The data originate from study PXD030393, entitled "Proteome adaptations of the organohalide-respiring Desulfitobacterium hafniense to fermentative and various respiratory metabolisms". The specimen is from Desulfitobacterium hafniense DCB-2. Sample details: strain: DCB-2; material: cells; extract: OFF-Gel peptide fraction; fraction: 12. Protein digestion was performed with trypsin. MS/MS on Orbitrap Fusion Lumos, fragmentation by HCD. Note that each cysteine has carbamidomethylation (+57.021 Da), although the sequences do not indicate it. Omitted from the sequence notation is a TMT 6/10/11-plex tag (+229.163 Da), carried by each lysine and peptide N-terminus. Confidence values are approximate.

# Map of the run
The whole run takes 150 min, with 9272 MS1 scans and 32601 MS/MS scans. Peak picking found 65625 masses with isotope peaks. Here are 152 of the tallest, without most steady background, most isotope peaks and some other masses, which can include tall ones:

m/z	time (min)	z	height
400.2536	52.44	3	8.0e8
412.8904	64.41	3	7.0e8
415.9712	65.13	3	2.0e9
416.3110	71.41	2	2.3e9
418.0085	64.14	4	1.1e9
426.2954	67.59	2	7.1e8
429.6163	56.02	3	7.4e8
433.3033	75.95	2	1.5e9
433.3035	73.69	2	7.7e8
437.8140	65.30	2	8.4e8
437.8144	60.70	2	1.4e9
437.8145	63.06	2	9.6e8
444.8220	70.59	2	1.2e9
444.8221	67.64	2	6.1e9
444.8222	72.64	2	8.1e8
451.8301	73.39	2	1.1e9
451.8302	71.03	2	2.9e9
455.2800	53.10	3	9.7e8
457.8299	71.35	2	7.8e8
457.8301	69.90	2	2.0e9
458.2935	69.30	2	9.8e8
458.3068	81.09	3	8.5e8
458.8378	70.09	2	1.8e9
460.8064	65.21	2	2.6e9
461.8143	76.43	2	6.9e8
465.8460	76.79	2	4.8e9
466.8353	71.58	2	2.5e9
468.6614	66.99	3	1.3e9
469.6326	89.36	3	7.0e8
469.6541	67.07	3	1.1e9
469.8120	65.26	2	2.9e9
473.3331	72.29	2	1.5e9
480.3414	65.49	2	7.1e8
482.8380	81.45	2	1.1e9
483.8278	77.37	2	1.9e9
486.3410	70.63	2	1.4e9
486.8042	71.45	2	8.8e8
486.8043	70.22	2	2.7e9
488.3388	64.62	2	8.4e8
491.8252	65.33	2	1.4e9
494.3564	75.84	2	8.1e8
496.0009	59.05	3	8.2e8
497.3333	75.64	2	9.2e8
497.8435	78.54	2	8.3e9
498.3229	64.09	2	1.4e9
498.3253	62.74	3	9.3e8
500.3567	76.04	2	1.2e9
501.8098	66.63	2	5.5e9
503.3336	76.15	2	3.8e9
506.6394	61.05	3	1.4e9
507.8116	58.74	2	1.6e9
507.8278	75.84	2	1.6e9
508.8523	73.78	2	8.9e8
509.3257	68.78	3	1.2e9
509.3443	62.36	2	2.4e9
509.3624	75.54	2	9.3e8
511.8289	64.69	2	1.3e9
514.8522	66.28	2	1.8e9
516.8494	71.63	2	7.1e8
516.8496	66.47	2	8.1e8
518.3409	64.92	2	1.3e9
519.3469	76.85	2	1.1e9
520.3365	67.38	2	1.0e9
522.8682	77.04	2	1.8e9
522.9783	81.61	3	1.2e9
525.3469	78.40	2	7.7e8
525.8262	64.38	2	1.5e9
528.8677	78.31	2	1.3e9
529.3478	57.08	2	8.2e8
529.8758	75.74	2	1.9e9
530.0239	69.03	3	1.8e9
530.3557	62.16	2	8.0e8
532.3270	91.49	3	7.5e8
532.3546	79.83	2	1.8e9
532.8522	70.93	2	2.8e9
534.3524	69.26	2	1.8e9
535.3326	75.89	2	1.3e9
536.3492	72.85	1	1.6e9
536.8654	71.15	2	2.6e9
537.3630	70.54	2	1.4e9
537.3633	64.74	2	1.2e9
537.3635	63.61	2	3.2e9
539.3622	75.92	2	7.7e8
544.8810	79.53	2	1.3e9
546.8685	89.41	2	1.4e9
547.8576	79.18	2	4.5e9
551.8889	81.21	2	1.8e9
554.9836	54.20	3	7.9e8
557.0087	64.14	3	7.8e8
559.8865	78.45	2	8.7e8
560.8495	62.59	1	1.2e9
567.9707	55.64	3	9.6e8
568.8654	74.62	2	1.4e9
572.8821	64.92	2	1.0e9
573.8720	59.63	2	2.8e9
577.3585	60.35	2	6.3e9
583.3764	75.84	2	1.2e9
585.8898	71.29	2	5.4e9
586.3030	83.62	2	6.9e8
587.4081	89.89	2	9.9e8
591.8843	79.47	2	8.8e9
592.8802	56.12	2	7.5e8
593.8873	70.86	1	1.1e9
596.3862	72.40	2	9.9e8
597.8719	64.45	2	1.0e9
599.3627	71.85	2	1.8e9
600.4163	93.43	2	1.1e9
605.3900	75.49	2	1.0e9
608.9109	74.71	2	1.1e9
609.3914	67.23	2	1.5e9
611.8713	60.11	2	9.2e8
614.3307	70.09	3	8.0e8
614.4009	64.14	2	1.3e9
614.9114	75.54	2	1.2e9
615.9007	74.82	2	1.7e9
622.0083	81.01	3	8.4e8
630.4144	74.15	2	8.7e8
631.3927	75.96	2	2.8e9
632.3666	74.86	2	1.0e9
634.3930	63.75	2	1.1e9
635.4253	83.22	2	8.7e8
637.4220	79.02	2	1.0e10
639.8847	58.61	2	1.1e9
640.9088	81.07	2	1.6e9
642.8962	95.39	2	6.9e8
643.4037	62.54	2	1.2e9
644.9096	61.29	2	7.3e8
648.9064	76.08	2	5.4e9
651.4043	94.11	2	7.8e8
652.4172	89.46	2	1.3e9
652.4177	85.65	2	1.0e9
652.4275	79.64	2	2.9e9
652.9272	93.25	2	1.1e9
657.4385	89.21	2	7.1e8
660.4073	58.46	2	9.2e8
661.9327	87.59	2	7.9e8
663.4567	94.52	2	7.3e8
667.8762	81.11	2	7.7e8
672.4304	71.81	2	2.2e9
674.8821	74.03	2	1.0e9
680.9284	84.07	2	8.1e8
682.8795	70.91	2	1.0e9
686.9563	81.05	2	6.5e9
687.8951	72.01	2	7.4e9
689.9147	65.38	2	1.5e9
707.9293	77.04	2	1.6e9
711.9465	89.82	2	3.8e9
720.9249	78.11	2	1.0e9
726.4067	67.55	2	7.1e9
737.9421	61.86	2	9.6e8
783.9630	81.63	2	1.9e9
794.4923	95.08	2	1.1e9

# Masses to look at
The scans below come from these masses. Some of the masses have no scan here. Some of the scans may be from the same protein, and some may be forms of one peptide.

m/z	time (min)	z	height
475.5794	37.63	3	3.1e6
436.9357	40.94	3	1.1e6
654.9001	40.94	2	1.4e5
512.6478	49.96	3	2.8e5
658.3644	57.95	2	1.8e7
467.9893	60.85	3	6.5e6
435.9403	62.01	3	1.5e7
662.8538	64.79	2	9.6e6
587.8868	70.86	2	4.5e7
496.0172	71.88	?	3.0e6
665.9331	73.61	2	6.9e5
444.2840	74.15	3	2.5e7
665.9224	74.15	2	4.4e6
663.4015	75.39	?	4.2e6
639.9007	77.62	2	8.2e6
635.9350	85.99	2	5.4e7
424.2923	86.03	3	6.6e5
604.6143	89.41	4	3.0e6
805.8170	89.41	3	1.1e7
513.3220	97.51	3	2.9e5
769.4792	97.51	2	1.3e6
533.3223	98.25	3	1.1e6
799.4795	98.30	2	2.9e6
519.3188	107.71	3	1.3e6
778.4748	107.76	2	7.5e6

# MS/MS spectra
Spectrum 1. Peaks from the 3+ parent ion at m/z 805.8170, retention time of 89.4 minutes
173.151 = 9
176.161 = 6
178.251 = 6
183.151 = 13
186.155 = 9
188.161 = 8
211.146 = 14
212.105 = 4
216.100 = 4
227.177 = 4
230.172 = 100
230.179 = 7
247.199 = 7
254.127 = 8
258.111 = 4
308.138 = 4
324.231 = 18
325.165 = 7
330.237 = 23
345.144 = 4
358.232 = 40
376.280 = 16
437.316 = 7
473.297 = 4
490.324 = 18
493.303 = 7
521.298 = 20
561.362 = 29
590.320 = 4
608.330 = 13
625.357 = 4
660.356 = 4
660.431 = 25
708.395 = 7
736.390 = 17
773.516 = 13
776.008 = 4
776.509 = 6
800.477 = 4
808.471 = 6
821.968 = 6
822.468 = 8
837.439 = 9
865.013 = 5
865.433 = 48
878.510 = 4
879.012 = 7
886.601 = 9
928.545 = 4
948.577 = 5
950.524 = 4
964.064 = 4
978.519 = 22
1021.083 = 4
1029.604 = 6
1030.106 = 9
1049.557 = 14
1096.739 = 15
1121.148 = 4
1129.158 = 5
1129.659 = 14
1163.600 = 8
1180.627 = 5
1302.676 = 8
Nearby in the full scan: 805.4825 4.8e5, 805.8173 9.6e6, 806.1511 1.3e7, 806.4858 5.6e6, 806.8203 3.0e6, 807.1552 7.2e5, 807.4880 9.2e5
Ranked matches:
1) QYSQELANRPILIVANK [near certain, 99%]
Source protein: GTPase Obg (obg, B8FUR9)
Peaks accounted for:
| m/z | ion |
|---|---|
| 376.280 | y1 |
| 490.324 | y2 |
| 561.362 | y3 |
| 660.431 | y4 |
| 773.516 | y5 |
| 886.601 | y6 |
| 1096.739 | y8 |
| 776.008 | y12++ |
| 1029.604 | y16++ |
| 358.232 | b1 |
| 521.298 | b2 |
| 608.330 | b3 |
| 736.390 | b4 |
| 865.433 | b5 |
| 978.519 | b6 |
| 1049.557 | b7 |
| 1163.600 | b8 |
| 660.356 | b9++ |
| 821.968 | b12++ |
| 878.510 | b13++ |
| 473.297 | y2-NH3 |
| 590.320 | b3-H2O |
| 1302.676 | b9-NH3 |
| 330.237 | a1 |
| 493.303 | a2 |
| 708.395 | a4 |
| 837.439 | a5 |
| 950.524 | a6 |
| 183.151 | int(PI-CO) |
| 211.146 | int(PI) |
| 216.100 | int(SQ) |
| 227.177 | int(IL) |
| 258.111 | int(QE) |
| 324.231 | int(PIL) |
| 345.144 | int(SQE) |
| 437.316 | int(PILI) |
| 230.172 | intact tag |
| 776.509 | y12++ isotope |
| 822.468 | b12++ isotope |
| 879.012 | b13++ isotope |
| 1030.106 | y16++ isotope |

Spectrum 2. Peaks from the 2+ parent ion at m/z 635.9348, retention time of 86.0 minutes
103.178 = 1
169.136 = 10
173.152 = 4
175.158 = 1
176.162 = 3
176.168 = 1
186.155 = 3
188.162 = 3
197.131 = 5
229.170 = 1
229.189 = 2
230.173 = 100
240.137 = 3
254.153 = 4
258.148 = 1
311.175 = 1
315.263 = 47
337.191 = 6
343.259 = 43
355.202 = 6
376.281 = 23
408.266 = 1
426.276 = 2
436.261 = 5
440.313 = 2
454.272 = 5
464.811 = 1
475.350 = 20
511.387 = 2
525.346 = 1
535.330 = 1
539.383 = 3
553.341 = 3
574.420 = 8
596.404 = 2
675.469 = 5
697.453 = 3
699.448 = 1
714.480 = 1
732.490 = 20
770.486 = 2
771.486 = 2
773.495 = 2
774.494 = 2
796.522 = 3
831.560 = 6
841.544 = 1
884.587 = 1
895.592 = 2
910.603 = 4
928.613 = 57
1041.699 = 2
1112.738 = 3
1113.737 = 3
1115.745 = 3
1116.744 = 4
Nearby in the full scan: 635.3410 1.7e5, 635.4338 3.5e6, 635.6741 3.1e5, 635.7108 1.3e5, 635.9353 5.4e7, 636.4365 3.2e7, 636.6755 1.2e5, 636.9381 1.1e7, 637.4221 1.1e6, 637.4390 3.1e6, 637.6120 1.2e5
Ranked matches:
1) IPVGTVVK [near certain, 99%]
Source protein: GTPase Obg (obg, B8FUR9)
Peaks accounted for:
| m/z | ion |
|---|---|
| 376.281 | y1 |
| 475.350 | y2 |
| 574.420 | y3 |
| 675.469 | y4 |
| 732.490 | y5 |
| 831.560 | y6 |
| 928.613 | y7 |
| 464.811 | y7++ |
| 343.259 | b1 |
| 440.313 | b2 |
| 539.383 | b3 |
| 596.404 | b4 |
| 697.453 | b5 |
| 796.522 | b6 |
| 895.592 | b7 |
| 714.480 | y5-H2O |
| 910.603 | y7-H2O |
| 315.263 | a1 |
| 511.387 | a3 |
| 169.136 | int(PV-CO) |
| 197.131 | int(PV) |
| 240.137 | int(VGT-H2O) |
| 254.153 | int(PVG) |
| 258.148 | int(VGT) |
| 355.202 | int(PVGT) |
| 454.272 | int(PVGTV) |
| 553.341 | int(PVGTVV) |
| 230.173 | intact tag |

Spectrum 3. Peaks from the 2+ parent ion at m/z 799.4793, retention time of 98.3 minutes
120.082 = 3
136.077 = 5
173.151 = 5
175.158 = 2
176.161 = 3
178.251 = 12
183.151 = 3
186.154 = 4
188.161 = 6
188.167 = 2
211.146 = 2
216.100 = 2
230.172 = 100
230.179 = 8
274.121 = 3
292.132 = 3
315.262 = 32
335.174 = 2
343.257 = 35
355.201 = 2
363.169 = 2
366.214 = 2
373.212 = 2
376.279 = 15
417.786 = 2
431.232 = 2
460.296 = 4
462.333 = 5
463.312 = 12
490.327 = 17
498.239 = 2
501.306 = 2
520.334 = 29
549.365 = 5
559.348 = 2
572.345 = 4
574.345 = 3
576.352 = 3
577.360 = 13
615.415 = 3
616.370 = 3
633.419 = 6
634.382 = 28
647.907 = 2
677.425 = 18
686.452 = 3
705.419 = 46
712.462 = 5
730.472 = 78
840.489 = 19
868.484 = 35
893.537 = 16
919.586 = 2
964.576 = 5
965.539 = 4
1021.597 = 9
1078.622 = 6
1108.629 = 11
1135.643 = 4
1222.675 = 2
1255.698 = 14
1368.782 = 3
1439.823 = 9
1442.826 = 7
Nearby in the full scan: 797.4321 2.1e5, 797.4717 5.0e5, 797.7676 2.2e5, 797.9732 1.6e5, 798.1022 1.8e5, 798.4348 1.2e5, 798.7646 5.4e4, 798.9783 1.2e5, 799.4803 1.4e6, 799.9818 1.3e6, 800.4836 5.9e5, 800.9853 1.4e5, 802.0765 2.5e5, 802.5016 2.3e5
Ranked matches:
1) IFSGAYPLGSK [near certain, 99%]
Source protein: Transcriptional regulator, GntR family (Dhaf_2547, B8FV65)
Peaks accounted for:
| m/z | ion |
|---|---|
| 376.279 | y1 |
| 463.312 | y2 |
| 520.334 | y3 |
| 633.419 | y4 |
| 730.472 | y5 |
| 893.537 | y6 |
| 964.576 | y7 |
| 1021.597 | y8 |
| 1108.629 | y9 |
| 1255.698 | y10 |
| 343.257 | b1 |
| 490.327 | b2 |
| 577.360 | b3 |
| 634.382 | b4 |
| 705.419 | b5 |
| 868.484 | b6 |
| 965.539 | b7 |
| 1078.622 | b8 |
| 1135.643 | b9 |
| 1222.675 | b10 |
| 712.462 | y5-H2O |
| 559.348 | b3-H2O |
| 616.370 | b4-H2O |
| 315.262 | a1 |
| 462.333 | a2 |
| 549.365 | a3 |
| 677.425 | a5 |
| 840.489 | a6 |
| 183.151 | int(PL-CO) |
| 211.146 | int(PL) |
| 216.100 | int(SGA) |
| 274.121 | int(FSG-H2O) |
| 292.132 | int(FSG) |
| 355.201 | int(PLGS) |
| 363.169 | int(FSGA) |
| 431.232 | int(YPLG) |
| 120.082 | imm. F |
| 136.077 | imm. Y |
| 230.172 | intact tag |

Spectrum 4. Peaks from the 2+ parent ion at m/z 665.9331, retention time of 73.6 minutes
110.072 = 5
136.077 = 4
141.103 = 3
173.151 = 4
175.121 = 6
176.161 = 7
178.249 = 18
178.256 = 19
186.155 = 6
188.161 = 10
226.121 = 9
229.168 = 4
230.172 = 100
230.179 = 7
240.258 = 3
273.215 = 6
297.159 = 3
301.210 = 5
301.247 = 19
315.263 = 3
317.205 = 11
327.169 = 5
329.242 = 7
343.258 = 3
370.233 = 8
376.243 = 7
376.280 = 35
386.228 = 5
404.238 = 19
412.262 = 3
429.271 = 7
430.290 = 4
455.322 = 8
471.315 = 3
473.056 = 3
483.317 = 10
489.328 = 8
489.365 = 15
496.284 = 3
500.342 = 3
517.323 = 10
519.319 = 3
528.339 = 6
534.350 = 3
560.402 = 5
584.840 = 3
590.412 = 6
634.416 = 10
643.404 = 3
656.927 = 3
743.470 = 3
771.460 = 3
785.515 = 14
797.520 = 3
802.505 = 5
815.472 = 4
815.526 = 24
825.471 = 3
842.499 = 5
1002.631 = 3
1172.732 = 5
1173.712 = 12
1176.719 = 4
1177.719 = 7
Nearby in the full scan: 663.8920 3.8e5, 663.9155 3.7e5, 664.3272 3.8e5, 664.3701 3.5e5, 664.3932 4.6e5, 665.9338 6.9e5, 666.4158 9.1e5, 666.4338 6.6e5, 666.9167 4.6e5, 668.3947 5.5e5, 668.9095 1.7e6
Ranked matches:
1) VTVNQALK [very likely, 95%]
Source protein: Transcriptional regulator, Crp/Fnr family (Dhaf_1724, B8FPV6)
Peaks accounted for:
| m/z | ion |
|---|---|
| 376.280 | y1 |
| 489.365 | y2 |
| 560.402 | y3 |
| 802.505 | y5 |
| 1002.631 | y7 |
| 329.242 | b1 |
| 430.290 | b2 |
| 643.404 | b4 |
| 771.460 | b5 |
| 842.499 | b6 |
| 825.471 | b6-NH3 |
| 301.247 | a1 |
| 743.470 | a5 |
| 656.927 | parent-H2O++ |
| 230.172 | intact tag |

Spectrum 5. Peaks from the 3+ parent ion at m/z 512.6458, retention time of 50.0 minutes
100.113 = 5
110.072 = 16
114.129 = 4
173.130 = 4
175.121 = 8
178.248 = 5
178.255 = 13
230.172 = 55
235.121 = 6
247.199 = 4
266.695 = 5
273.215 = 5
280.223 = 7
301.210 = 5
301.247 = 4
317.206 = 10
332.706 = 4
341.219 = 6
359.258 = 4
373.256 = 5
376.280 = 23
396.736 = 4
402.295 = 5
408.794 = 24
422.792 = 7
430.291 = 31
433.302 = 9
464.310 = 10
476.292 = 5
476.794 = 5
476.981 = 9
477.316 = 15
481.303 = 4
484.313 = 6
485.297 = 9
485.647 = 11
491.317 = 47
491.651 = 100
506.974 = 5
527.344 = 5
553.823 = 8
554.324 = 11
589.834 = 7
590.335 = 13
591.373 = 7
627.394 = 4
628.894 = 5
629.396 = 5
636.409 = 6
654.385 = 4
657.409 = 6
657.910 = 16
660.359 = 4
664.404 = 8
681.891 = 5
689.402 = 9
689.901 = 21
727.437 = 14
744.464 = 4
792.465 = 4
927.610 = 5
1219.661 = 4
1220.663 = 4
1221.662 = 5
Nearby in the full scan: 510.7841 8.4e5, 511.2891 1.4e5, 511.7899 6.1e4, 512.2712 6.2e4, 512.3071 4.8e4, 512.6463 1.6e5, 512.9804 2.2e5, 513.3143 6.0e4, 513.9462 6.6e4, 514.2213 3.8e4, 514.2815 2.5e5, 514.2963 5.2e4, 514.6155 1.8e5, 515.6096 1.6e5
Ranked matches:
1) SLPHQPDRK [near certain, 99%]
Source protein: DEAD/H associated domain protein (Dhaf_1574, B8FP99)
Peaks accounted for:
| m/z | ion |
|---|---|
| 376.280 | y1 |
| 266.695 | y2++ |
| 744.464 | y4 |
| 553.823 | y7++ |
| 317.206 | b1 |
| 430.291 | b2 |
| 527.344 | b3 |
| 664.404 | b4 |
| 332.706 | b4++ |
| 792.465 | b5 |
| 396.736 | b5++ |
| 629.396 | y3-H2O |
| 727.437 | y4-NH3 |
| 402.295 | a2 |
| 636.409 | a4 |
| 506.974 | parent-NH3+++ |
| 110.072 | imm. H |
| 230.172 | intact tag |

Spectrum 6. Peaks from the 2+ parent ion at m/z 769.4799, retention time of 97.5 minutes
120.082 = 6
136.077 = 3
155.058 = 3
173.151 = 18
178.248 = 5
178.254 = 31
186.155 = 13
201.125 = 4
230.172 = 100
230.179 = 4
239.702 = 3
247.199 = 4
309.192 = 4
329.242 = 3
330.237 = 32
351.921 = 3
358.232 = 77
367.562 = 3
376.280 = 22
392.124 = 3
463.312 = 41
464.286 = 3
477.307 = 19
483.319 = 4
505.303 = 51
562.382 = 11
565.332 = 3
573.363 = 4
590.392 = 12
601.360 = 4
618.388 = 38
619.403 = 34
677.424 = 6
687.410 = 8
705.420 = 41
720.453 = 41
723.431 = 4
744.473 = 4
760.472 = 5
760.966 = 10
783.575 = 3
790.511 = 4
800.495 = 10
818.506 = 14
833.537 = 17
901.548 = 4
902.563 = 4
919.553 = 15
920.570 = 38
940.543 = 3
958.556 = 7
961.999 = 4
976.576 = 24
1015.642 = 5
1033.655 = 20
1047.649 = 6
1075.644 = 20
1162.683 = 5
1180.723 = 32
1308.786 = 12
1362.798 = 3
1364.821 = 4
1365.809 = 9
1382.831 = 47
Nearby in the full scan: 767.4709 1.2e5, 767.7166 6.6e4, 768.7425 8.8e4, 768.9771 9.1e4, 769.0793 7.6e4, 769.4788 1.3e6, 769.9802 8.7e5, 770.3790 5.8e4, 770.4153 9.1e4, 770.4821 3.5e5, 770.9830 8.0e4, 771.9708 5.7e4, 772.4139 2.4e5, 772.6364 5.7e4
Ranked matches:
1) QFLSLTGVSK [near certain, 99%]
Source protein: Sporulation protein YabP (Dhaf_0138, B8FZC3)
Peaks accounted for:
| m/z | ion |
|---|---|
| 376.280 | y1 |
| 463.312 | y2 |
| 562.382 | y3 |
| 619.403 | y4 |
| 720.453 | y5 |
| 833.537 | y6 |
| 920.570 | y7 |
| 1033.655 | y8 |
| 1180.723 | y9 |
| 358.232 | b1 |
| 505.303 | b2 |
| 618.388 | b3 |
| 705.420 | b4 |
| 818.506 | b5 |
| 919.553 | b6 |
| 976.576 | b7 |
| 1075.644 | b8 |
| 1162.683 | b9 |
| 902.563 | y7-H2O |
| 1015.642 | y8-H2O |
| 601.360 | b3-NH3 |
| 687.410 | b4-H2O |
| 800.495 | b5-H2O |
| 901.548 | b6-H2O |
| 330.237 | a1 |
| 477.307 | a2 |
| 590.392 | a3 |
| 677.424 | a4 |
| 790.511 | a5 |
| 1047.649 | a8 |
| 760.472 | parent-H2O++ |
| 760.966 | parent-NH3++ |
| 201.125 | int(LS) |
| 120.082 | imm. F |
| 230.172 | intact tag |

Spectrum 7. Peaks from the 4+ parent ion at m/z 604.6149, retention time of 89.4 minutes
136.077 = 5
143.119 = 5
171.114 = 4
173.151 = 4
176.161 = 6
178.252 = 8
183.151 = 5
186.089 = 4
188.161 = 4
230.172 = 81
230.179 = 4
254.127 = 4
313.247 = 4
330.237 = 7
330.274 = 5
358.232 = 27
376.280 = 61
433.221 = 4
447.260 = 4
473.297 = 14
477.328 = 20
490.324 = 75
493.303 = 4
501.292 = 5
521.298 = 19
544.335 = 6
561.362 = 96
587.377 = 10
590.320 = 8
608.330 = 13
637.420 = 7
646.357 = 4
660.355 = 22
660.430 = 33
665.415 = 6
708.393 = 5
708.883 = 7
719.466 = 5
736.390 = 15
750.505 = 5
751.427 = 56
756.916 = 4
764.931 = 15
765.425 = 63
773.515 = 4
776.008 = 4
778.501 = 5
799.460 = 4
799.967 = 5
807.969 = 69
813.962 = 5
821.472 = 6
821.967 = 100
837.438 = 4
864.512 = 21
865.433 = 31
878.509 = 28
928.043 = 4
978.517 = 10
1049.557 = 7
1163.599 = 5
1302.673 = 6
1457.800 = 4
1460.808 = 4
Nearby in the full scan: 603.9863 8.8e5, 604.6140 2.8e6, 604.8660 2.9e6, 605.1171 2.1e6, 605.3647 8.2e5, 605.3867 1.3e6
Same neutral mass as scan 1, at another charge and at about the same time. Shared peaks include scan 1's b12++, b13++, y1, y2, y3, y4, y5 and y12++.
Ranked matches:
1) QYSQELANRPILIVANK [near certain, 99%]
Source protein: GTPase Obg (obg, B8FUR9)
Peaks accounted for:
| m/z | ion |
|---|---|
| 376.280 | y1 |
| 490.324 | y2 |
| 561.362 | y3 |
| 660.430 | y4 |
| 773.515 | y5 |
| 719.466 | y11++ |
| 776.008 | y12++ |
| 358.232 | b1 |
| 521.298 | b2 |
| 608.330 | b3 |
| 736.390 | b4 |
| 865.433 | b5 |
| 978.517 | b6 |
| 1049.557 | b7 |
| 1163.599 | b8 |
| 660.355 | b9++ |
| 708.883 | b10++ |
| 765.425 | b11++ |
| 821.967 | b12++ |
| 878.509 | b13++ |
| 928.043 | b14++ |
| 473.297 | y2-NH3 |
| 544.335 | y3-NH3 |
| 590.320 | b3-H2O |
| 1302.673 | b9-NH3 |
| 756.916 | b11-NH3++ |
| 330.237 | a1 |
| 493.303 | a2 |
| 708.393 | a4 |
| 837.438 | a5 |
| 143.119 | int(VA-CO) |
| 171.114 | int(VA) |
| 186.089 | int(AN) |
| 136.077 | imm. Y |
| 230.172 | intact tag |

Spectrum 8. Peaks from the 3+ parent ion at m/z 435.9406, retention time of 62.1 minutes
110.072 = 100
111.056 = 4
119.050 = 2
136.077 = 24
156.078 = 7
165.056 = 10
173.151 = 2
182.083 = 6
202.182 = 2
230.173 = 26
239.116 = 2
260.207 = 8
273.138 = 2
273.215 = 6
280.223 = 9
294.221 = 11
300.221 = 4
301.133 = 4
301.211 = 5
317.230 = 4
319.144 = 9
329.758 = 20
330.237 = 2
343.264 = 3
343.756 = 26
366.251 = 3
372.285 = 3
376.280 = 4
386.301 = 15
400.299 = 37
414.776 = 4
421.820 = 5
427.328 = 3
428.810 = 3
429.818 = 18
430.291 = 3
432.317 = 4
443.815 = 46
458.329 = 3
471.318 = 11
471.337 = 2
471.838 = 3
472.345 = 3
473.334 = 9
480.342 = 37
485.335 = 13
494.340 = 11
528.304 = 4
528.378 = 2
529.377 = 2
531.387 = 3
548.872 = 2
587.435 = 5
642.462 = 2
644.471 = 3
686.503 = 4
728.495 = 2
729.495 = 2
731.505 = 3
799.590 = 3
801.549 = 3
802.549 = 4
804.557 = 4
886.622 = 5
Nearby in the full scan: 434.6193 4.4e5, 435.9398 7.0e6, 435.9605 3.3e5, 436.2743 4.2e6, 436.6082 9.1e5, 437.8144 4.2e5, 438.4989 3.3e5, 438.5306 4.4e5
Ranked matches:
1) KVLSTHY [very likely, 95%]
Source protein: 4Fe-4S ferredoxin iron-sulfur binding domain protein (Dhaf_0259, B8G0Q8)
Peaks accounted for:
| m/z | ion |
|---|---|
| 182.083 | y1 |
| 319.144 | y2 |
| 587.435 | b1 |
| 294.221 | b1++ |
| 686.503 | b2 |
| 343.756 | b2++ |
| 799.590 | b3 |
| 400.299 | b3++ |
| 886.622 | b4 |
| 443.815 | b4++ |
| 494.340 | b5++ |
| 301.133 | y2-H2O |
| 485.335 | b5-H2O++ |
| 239.116 | int(TH) |
| 110.072 | imm. H |
| 136.077 | imm. Y |
| 230.173 | intact tag |

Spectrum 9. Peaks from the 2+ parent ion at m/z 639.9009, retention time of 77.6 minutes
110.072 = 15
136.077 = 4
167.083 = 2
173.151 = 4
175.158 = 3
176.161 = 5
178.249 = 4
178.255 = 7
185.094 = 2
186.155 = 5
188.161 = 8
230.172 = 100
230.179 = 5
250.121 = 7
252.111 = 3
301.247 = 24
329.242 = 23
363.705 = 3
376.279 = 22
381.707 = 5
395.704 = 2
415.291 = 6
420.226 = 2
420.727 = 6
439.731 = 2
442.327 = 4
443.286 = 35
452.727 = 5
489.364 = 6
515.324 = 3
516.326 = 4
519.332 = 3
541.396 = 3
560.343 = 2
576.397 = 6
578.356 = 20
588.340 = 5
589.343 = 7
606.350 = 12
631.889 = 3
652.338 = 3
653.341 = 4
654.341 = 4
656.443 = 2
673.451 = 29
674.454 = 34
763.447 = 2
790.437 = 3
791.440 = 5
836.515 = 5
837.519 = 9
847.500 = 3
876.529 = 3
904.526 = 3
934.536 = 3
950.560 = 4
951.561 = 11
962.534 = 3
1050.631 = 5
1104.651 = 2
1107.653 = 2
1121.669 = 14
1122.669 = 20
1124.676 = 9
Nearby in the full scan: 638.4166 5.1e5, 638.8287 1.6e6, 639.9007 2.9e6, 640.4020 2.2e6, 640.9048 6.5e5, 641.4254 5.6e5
Ranked matches:
1) VNYPSLK [near certain, 99%]
Source protein: O-acetylhomoserine/O-acetylserine sulfhydrylase (Dhaf_1146, B8G0Z0)
Peaks accounted for:
| m/z | ion |
|---|---|
| 376.279 | y1 |
| 489.364 | y2 |
| 576.397 | y3 |
| 673.451 | y4 |
| 836.515 | y5 |
| 950.560 | y6 |
| 329.242 | b1 |
| 443.286 | b2 |
| 606.350 | b3 |
| 790.437 | b5 |
| 588.340 | b3-H2O |
| 301.247 | a1 |
| 415.291 | a2 |
| 578.356 | a3 |
| 136.077 | imm. Y |
| 230.172 | intact tag |

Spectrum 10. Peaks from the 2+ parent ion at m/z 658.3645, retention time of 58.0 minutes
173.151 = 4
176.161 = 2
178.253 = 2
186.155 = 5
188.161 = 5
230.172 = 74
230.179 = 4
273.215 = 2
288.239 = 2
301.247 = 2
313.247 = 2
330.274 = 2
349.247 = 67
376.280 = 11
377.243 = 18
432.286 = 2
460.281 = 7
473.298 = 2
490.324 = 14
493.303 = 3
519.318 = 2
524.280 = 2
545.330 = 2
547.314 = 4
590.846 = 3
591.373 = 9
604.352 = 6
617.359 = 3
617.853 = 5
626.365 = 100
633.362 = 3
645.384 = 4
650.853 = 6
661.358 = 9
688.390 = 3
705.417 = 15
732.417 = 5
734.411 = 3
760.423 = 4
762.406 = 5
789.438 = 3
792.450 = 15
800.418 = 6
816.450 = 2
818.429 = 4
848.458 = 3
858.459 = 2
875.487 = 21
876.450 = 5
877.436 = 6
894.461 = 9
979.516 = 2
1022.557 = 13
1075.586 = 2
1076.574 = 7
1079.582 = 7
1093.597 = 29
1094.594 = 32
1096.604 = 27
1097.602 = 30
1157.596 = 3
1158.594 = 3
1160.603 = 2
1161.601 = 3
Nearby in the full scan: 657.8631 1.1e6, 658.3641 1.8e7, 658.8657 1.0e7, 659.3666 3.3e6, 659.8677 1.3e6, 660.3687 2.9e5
Ranked matches:
1) FM(+15.99)SNTNK [near certain, 99%]
Source protein: GTPase Obg (obg, B8FUR9)
Peaks accounted for:
| m/z | ion |
|---|---|
| 376.280 | y1 |
| 490.324 | y2 |
| 591.373 | y3 |
| 705.417 | y4 |
| 792.450 | y5 |
| 377.243 | b1 |
| 524.280 | b2 |
| 473.298 | y2-NH3 |
| 688.390 | y4-NH3 |
| 875.487 | y6-CH4SO |
| 460.281 | b2-CH4SO |
| 547.314 | b3-CH4SO |
| 661.358 | b4-CH4SO |
| 762.406 | b5-CH4SO |
| 876.450 | b6-CH4SO |
| 349.247 | a1 |
| 626.365 | parent-CH4SO++ |
| 230.172 | intact tag |

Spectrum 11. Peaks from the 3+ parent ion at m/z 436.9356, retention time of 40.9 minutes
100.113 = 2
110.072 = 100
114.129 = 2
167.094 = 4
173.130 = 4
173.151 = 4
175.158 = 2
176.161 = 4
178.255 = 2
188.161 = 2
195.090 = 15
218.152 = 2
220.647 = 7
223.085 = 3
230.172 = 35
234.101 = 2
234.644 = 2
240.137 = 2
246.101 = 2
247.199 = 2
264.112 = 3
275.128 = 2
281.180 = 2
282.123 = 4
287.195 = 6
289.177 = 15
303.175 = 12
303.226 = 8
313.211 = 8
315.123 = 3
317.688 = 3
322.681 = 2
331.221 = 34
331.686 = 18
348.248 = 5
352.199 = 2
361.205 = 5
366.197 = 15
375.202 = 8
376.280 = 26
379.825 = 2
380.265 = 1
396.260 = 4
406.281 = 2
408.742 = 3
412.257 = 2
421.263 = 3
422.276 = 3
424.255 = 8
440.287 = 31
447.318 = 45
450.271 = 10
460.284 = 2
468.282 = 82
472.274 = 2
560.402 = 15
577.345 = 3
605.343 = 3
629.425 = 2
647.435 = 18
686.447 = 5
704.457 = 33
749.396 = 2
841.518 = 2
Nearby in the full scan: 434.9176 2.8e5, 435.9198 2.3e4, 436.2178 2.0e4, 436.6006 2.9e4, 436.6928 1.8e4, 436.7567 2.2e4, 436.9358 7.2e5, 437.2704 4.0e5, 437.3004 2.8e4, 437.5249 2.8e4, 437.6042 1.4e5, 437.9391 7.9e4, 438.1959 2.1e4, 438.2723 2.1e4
Ranked matches:
1) THHGSLAK [near certain, 99%]
Source protein: DEAD/H associated domain protein (Dhaf_1574, B8FP99)
Peaks accounted for:
| m/z | ion |
|---|---|
| 376.280 | y1 |
| 447.318 | y2 |
| 560.402 | y3 |
| 647.435 | y4 |
| 704.457 | y5 |
| 841.518 | y6 |
| 421.263 | y6++ |
| 281.180 | y6+++ |
| 331.221 | b1 |
| 468.282 | b2 |
| 234.644 | b2++ |
| 605.343 | b3 |
| 303.175 | b3++ |
| 331.686 | b4++ |
| 749.396 | b5 |
| 375.202 | b5++ |
| 629.425 | y4-H2O |
| 686.447 | y5-H2O |
| 412.257 | y6-H2O++ |
| 450.271 | b2-H2O |
| 322.681 | b4-H2O++ |
| 366.197 | b5-H2O++ |
| 303.226 | a1 |
| 440.287 | a2 |
| 577.345 | a3 |
| 167.094 | int(HG-CO) |
| 195.090 | int(HG) |
| 264.112 | int(HGS-H2O) |
| 275.128 | int(HH) |
| 282.123 | int(HGS) |
| 110.072 | imm. H |
| 230.172 | intact tag |

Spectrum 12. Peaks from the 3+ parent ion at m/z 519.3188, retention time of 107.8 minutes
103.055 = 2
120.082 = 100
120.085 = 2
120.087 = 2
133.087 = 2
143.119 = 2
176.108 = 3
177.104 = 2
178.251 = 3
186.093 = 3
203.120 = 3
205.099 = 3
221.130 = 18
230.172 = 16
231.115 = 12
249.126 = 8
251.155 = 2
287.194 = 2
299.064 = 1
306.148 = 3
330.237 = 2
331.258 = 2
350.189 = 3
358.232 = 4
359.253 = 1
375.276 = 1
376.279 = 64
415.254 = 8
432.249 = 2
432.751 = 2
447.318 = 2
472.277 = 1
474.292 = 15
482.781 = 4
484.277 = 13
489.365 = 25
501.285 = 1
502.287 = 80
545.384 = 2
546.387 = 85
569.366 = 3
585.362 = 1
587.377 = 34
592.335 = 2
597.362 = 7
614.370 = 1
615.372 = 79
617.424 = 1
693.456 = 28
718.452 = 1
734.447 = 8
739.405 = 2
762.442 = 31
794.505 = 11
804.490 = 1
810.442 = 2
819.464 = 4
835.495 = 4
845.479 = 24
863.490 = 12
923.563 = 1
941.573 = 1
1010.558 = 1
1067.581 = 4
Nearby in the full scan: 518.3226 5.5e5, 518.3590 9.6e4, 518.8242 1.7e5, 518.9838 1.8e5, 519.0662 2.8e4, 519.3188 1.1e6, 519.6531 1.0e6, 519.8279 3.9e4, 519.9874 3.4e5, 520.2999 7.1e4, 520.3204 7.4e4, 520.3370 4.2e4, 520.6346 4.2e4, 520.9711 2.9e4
Ranked matches:
1) GAGSIFTFGIK [near certain, 99%]
Source protein: O-acetylhomoserine/O-acetylserine sulfhydrylase (Dhaf_1146, B8G0Z0)
Peaks accounted for:
| m/z | ion |
|---|---|
| 376.279 | y1 |
| 489.365 | y2 |
| 546.387 | y3 |
| 693.456 | y4 |
| 794.505 | y5 |
| 941.573 | y6 |
| 287.194 | b1 |
| 358.232 | b2 |
| 415.254 | b3 |
| 502.287 | b4 |
| 615.372 | b5 |
| 762.442 | b6 |
| 863.490 | b7 |
| 1010.558 | b8 |
| 1067.581 | b9 |
| 359.253 | y1-NH3 |
| 923.563 | y6-H2O |
| 484.277 | b4-H2O |
| 597.362 | b5-H2O |
| 845.479 | b7-H2O |
| 330.237 | a2 |
| 474.292 | a4 |
| 587.377 | a5 |
| 734.447 | a6 |
| 835.495 | a7 |
| 177.104 | int(FG-CO) |
| 205.099 | int(FG) |
| 221.130 | int(FT-CO) |
| 231.115 | int(FT-H2O) |
| 249.126 | int(FT) |
| 306.148 | int(TFG) |
| 120.082 | imm. F |
| 230.172 | intact tag |

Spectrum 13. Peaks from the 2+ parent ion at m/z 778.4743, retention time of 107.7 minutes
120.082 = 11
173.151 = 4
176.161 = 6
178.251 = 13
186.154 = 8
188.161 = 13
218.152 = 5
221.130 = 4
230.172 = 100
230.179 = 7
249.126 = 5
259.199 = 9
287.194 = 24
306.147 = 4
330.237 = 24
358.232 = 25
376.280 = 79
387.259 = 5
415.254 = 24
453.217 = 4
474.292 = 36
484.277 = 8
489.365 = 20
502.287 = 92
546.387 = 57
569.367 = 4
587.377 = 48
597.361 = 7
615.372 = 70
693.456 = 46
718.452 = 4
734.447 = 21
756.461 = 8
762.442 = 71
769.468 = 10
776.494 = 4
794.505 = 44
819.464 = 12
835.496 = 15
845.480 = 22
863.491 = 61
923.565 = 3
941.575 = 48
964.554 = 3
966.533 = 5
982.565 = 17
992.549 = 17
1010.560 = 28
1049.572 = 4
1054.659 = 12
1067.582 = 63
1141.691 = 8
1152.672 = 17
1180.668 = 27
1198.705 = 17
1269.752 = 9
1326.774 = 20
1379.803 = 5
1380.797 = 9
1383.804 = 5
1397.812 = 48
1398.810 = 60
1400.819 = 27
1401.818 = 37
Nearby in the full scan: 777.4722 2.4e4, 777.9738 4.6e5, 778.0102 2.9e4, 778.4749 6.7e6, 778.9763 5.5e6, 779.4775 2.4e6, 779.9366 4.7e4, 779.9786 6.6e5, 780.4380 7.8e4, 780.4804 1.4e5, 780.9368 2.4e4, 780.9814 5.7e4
The same neutral mass as scan 12, in a different charge state and at about the same time. The peaks in common include that scan's b8, b9, y1, y2, y3, y4, y5 and y6.
Ranked matches:
1) GAGSIFTFGIK [near certain, 99%]
Source protein: O-acetylhomoserine/O-acetylserine sulfhydrylase (Dhaf_1146, B8G0Z0)
Peaks accounted for:
| m/z | ion |
|---|---|
| 376.280 | y1 |
| 489.365 | y2 |
| 546.387 | y3 |
| 693.456 | y4 |
| 794.505 | y5 |
| 941.575 | y6 |
| 1054.659 | y7 |
| 1141.691 | y8 |
| 1198.705 | y9 |
| 1269.752 | y10 |
| 287.194 | b1 |
| 358.232 | b2 |
| 415.254 | b3 |
| 502.287 | b4 |
| 615.372 | b5 |
| 762.442 | b6 |
| 863.491 | b7 |
| 1010.560 | b8 |
| 1067.582 | b9 |
| 1180.668 | b10 |
| 776.494 | y5-H2O |
| 923.565 | y6-H2O |
| 484.277 | b4-H2O |
| 597.361 | b5-H2O |
| 845.480 | b7-H2O |
| 992.549 | b8-H2O |
| 1049.572 | b9-H2O |
| 259.199 | a1 |
| 330.237 | a2 |
| 387.259 | a3 |
| 474.292 | a4 |
| 587.377 | a5 |
| 734.447 | a6 |
| 835.496 | a7 |
| 982.565 | a8 |
| 1152.672 | a10 |
| 769.468 | parent-H2O++ |
| 221.130 | int(FT-CO) |
| 249.126 | int(FT) |
| 306.147 | int(TFG) |
| 453.217 | int(FTFG) |
| 120.082 | imm. F |
| 230.172 | intact tag |

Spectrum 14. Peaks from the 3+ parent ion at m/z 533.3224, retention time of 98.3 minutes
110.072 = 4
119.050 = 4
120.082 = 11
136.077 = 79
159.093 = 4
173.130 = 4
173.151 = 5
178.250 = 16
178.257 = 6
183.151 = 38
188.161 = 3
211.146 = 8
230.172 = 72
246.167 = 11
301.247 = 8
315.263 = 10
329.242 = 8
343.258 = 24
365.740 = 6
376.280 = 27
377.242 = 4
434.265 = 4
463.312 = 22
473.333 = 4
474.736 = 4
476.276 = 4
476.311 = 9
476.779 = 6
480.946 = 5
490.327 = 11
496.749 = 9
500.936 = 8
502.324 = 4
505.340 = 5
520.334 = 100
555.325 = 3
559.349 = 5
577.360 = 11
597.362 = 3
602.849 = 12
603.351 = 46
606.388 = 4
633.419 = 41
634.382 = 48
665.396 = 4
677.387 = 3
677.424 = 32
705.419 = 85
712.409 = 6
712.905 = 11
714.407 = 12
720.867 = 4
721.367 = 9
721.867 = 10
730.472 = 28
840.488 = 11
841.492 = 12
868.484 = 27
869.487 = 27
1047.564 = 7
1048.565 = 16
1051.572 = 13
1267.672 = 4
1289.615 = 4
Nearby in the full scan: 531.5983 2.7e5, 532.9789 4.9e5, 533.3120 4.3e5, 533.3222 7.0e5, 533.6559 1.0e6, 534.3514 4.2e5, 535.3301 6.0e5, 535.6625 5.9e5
Same neutral mass as scan 3, at another charge and at about the same time. The peaks in common include scan 3's b4, b5, b6, y1, y2, y3, y4 and y5.
Ranked matches:
1) IFSGAYPLGSK [near certain, 99%]
Source protein: Transcriptional regulator, GntR family (Dhaf_2547, B8FV65)
Peaks accounted for:
| m/z | ion |
|---|---|
| 376.280 | y1 |
| 463.312 | y2 |
| 520.334 | y3 |
| 633.419 | y4 |
| 730.472 | y5 |
| 365.740 | y5++ |
| 343.258 | b1 |
| 490.327 | b2 |
| 577.360 | b3 |
| 634.382 | b4 |
| 705.419 | b5 |
| 868.484 | b6 |
| 502.324 | y3-H2O |
| 559.349 | b3-H2O |
| 315.263 | a1 |
| 606.388 | a4 |
| 677.424 | a5 |
| 840.488 | a6 |
| 183.151 | int(PL-CO) |
| 211.146 | int(PL) |
| 120.082 | imm. F |
| 136.077 | imm. Y |
| 230.172 | intact tag |
| 841.492 | a6 isotope |
| 869.487 | b6 isotope |

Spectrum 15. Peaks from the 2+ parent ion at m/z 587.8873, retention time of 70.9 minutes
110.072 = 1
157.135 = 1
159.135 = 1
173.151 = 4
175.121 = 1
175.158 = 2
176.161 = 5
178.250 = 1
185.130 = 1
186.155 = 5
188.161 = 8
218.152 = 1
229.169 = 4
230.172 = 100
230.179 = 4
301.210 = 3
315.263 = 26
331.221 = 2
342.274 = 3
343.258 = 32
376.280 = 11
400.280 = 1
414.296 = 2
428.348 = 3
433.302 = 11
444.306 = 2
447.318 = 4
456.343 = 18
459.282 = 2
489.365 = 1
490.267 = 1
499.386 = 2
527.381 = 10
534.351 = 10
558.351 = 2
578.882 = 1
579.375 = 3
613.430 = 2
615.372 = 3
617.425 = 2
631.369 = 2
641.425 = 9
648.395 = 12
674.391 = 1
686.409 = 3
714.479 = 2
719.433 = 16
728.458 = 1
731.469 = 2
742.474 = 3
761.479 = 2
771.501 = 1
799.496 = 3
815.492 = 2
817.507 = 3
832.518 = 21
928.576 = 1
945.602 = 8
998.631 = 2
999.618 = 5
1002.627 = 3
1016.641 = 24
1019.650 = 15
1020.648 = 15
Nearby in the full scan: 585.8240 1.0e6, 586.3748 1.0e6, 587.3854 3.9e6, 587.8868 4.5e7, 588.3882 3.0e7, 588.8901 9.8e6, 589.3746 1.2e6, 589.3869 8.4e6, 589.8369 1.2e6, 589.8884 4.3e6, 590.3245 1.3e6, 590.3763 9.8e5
Ranked matches:
1) ILANTGK [near certain, 99%]
Source protein: Uncharacterized protein (Dhaf_3302, B8G2H0)
Peaks accounted for:
| m/z | ion |
|---|---|
| 376.280 | y1 |
| 433.302 | y2 |
| 534.351 | y3 |
| 648.395 | y4 |
| 719.433 | y5 |
| 832.518 | y6 |
| 343.258 | b1 |
| 456.343 | b2 |
| 527.381 | b3 |
| 641.425 | b4 |
| 742.474 | b5 |
| 799.496 | b6 |
| 631.369 | y4-NH3 |
| 815.492 | y6-NH3 |
| 315.263 | a1 |
| 428.348 | a2 |
| 499.386 | a3 |
| 613.430 | a4 |
| 714.479 | a5 |
| 771.501 | a6 |
| 578.882 | parent-H2O++ |
| 579.375 | parent-NH3++ |
| 157.135 | int(LA-CO) |
| 185.130 | int(LA) |
| 230.172 | intact tag |

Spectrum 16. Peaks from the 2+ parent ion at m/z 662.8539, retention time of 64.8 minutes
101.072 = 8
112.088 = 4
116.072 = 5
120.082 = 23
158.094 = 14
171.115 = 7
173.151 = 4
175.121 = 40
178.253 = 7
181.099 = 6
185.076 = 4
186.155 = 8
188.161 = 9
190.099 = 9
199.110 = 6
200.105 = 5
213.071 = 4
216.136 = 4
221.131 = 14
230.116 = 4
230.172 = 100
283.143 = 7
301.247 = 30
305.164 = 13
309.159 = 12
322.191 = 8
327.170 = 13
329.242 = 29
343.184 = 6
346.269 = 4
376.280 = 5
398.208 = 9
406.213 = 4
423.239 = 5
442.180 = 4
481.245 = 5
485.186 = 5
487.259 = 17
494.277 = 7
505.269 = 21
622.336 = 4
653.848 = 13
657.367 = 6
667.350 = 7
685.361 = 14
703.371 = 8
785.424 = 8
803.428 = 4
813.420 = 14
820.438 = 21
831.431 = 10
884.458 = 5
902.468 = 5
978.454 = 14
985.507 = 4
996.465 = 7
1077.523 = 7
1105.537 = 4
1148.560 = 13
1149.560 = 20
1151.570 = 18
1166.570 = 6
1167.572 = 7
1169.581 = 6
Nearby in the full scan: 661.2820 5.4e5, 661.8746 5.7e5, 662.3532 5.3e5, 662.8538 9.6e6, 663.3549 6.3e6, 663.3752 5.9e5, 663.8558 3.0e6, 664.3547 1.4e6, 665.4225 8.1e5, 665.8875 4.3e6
Ranked matches:
1) VCP(+15.99)TQATFR [likely, 70%]
Source protein: 4Fe-4S ferredoxin iron-sulfur binding domain protein (Dhaf_0259, B8G0Q8), if the peptide is right
Peaks accounted for:
| m/z | ion |
|---|---|
| 175.121 | y1 |
| 322.191 | y2 |
| 423.239 | y3 |
| 494.277 | y4 |
| 622.336 | y5 |
| 996.465 | y8 |
| 329.242 | b1 |
| 703.371 | b4 |
| 831.431 | b5 |
| 902.468 | b6 |
| 158.094 | y1-NH3 |
| 305.164 | y2-NH3 |
| 406.213 | y3-NH3 |
| 978.454 | y8-H2O |
| 685.361 | b4-H2O |
| 813.420 | b5-H2O |
| 884.458 | b6-H2O |
| 985.507 | b7-H2O |
| 301.247 | a1 |
| 653.848 | parent-H2O++ |
| 101.072 | imm. Q |
| 112.088 | imm. R-NH3 |
| 120.082 | imm. F |
| 230.172 | intact tag |

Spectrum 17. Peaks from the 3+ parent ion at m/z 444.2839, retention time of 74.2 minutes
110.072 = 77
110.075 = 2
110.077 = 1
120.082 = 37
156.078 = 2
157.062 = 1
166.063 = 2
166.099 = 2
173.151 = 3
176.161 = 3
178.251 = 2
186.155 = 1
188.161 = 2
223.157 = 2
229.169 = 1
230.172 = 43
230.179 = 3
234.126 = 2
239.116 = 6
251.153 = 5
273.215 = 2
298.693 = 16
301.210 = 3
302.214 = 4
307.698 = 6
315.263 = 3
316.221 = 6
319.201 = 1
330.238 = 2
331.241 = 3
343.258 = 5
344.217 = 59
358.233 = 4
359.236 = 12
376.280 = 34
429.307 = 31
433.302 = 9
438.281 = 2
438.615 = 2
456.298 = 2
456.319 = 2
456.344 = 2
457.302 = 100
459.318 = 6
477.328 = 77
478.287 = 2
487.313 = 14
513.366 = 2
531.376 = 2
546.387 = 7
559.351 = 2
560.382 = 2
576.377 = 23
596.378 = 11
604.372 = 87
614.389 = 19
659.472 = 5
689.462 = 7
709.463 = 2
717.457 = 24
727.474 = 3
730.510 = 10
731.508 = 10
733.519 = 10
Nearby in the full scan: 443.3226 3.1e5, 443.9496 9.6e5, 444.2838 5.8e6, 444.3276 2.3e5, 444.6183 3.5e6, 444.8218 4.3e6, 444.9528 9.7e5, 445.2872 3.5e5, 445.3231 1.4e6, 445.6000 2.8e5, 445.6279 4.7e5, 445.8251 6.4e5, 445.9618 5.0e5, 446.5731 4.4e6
Ranked matches:
1) NLFLHTK [near certain, 99%]
Source protein: Methyl-accepting chemotaxis sensory transducer (Dhaf_2177, B8FSK0)
Peaks accounted for:
| m/z | ion |
|---|---|
| 376.280 | y1 |
| 477.328 | y2 |
| 614.389 | y3 |
| 307.698 | y3++ |
| 727.474 | y4 |
| 344.217 | b1 |
| 457.302 | b2 |
| 604.372 | b3 |
| 717.457 | b4 |
| 478.287 | b6++ |
| 459.318 | y2-H2O |
| 596.378 | y3-H2O |
| 298.693 | y3-H2O++ |
| 709.463 | y4-H2O |
| 316.221 | a1 |
| 429.307 | a2 |
| 576.377 | a3 |
| 689.462 | a4 |
| 438.281 | parent-H2O+++ |
| 223.157 | int(LH-CO) |
| 239.116 | int(HT) |
| 251.153 | int(LH) |
| 110.072 | imm. H |
| 120.082 | imm. F |
| 230.172 | intact tag |
| 438.615 | parent-H2O+++ isotope |

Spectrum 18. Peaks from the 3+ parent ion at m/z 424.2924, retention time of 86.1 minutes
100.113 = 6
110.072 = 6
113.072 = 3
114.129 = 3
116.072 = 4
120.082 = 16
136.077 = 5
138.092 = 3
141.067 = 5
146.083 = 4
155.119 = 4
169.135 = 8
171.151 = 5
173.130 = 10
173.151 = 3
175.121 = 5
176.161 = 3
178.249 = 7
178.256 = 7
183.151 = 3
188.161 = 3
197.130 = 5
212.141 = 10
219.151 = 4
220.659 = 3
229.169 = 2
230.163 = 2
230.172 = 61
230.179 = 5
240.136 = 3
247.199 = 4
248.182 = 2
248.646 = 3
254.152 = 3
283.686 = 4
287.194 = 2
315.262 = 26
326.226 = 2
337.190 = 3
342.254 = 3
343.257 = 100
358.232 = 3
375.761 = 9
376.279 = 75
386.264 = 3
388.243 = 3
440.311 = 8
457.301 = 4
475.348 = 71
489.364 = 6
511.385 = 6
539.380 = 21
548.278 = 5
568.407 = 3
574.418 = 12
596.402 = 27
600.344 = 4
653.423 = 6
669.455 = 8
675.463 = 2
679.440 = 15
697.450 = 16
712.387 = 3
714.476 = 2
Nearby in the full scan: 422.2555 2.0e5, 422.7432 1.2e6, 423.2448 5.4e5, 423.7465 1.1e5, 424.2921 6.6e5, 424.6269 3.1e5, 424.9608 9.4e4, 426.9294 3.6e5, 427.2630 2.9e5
The same neutral mass as scan 2, in a different charge state and at about the same time. The peaks in common include scan 2's b2, b3, b4, b5, y1, y2, y3 and y4.
Ranked matches:
1) IPVGTVVK [near certain, 99%]
Source protein: GTPase Obg (obg, B8FUR9)
Peaks accounted for:
| m/z | ion |
|---|---|
| 376.279 | y1 |
| 475.348 | y2 |
| 574.418 | y3 |
| 675.463 | y4 |
| 343.257 | b1 |
| 440.311 | b2 |
| 539.380 | b3 |
| 596.402 | b4 |
| 697.450 | b5 |
| 714.476 | y5-H2O |
| 358.232 | y5-NH3++ |
| 679.440 | b5-H2O |
| 315.262 | a1 |
| 511.385 | a3 |
| 568.407 | a4 |
| 669.455 | a5 |
| 169.135 | int(PV-CO) |
| 197.130 | int(PV) |
| 254.152 | int(PVG) |
| 230.172 | intact tag |

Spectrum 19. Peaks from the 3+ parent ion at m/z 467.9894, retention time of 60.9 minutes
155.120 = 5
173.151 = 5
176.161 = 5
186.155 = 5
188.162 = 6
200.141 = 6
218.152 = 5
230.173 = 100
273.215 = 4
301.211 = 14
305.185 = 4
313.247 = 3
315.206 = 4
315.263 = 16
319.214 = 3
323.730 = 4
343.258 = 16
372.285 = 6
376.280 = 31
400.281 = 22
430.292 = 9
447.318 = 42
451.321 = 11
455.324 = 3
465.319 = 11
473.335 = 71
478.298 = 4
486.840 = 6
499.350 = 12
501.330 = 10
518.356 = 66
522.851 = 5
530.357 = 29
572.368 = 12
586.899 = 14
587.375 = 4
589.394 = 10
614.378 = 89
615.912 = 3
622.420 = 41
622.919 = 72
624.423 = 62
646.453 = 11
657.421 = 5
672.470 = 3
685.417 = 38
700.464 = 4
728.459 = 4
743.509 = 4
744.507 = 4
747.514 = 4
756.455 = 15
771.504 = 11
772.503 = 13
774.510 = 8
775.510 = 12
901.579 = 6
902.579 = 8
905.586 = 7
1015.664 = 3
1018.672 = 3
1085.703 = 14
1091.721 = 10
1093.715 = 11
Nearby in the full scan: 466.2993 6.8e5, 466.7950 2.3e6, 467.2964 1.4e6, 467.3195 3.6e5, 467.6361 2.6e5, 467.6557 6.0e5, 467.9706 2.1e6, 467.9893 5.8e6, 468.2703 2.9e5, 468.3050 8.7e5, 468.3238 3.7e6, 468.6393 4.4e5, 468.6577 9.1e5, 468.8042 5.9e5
Ranked matches:
1) ISAAKPK [near certain, 99%]
Source protein: GTPase Obg (obg, B8FUR9)
Peaks accounted for:
| m/z | ion |
|---|---|
| 376.280 | y1 |
| 473.335 | y2 |
| 451.321 | y4++ |
| 486.840 | y5++ |
| 530.357 | y6++ |
| 343.258 | b1 |
| 430.292 | b2 |
| 501.330 | b3 |
| 572.368 | b4 |
| 465.319 | b5++ |
| 455.324 | y2-H2O |
| 315.263 | a1 |
| 587.375 | int(SAAK) |
| 230.173 | intact tag |

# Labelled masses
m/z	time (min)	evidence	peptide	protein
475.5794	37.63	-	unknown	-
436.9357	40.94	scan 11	THHGSLAK	DEAD/H associated domain protein (B8FP99)
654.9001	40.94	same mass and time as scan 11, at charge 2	THHGSLAK	DEAD/H associated domain protein (B8FP99)
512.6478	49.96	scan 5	SLPHQPDRK	DEAD/H associated domain protein (B8FP99)
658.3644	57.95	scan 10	FM(+15.99)SNTNK	obg
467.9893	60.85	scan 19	ISAAKPK	obg
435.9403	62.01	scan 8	KVLSTHY	4Fe-4S ferredoxin iron-sulfur binding domain protein (B8G0Q8)
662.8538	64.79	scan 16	VCP(+15.99)TQATFR (uncertain)	4Fe-4S ferredoxin iron-sulfur binding domain protein (B8G0Q8), if the peptide is right
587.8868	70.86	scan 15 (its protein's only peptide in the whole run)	ILANTGK	Uncharacterized protein (B8G2H0) (rests on one peptide)
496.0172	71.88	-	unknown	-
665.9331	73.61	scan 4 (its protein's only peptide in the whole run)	VTVNQALK	Transcriptional regulator, Crp/Fnr family (B8FPV6) (rests on one peptide)
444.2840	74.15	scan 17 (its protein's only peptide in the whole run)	NLFLHTK	Methyl-accepting chemotaxis sensory transducer (B8FSK0) (rests on one peptide)
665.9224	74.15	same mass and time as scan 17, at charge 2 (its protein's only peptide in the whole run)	NLFLHTK	Methyl-accepting chemotaxis sensory transducer (B8FSK0) (rests on one peptide)
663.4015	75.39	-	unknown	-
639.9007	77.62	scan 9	VNYPSLK	O-acetylhomoserine/O-acetylserine sulfhydrylase (B8G0Z0)
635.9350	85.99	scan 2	IPVGTVVK	obg
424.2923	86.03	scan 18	IPVGTVVK	obg
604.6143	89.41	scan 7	QYSQELANRPILIVANK	obg
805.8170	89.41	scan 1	QYSQELANRPILIVANK	obg
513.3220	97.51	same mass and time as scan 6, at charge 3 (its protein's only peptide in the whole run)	QFLSLTGVSK	Sporulation protein YabP (B8FZC3) (rests on one peptide)
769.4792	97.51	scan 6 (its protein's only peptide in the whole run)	QFLSLTGVSK	Sporulation protein YabP (B8FZC3) (rests on one peptide)
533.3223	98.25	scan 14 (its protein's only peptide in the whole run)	IFSGAYPLGSK	Transcriptional regulator, GntR family (B8FV65) (rests on one peptide)
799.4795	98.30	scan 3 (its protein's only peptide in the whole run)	IFSGAYPLGSK	Transcriptional regulator, GntR family (B8FV65) (rests on one peptide)
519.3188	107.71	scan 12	GAGSIFTFGIK	O-acetylhomoserine/O-acetylserine sulfhydrylase (B8G0Z0)
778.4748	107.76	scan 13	GAGSIFTFGIK	O-acetylhomoserine/O-acetylserine sulfhydrylase (B8G0Z0)

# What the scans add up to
- Scans 1, 2, 7, 10, 18 and 19: 4 peptides of GTPase Obg (obg, B8FUR9). These scans cover residues 89-96, 129-135, 178-184 and 267-283 of its 424 residues.
- Scans 5 and 11: 2 peptides of DEAD/H associated domain protein (Dhaf_1574, B8FP99). These scans cover residues 300-307 and 1281-1289 of its 1379 residues.
- Scans 9, 12 and 13: 2 peptides of O-acetylhomoserine/O-acetylserine sulfhydrylase (Dhaf_1146, B8G0Z0). These scans cover residues 318-324 and 339-349 of its 429 residues.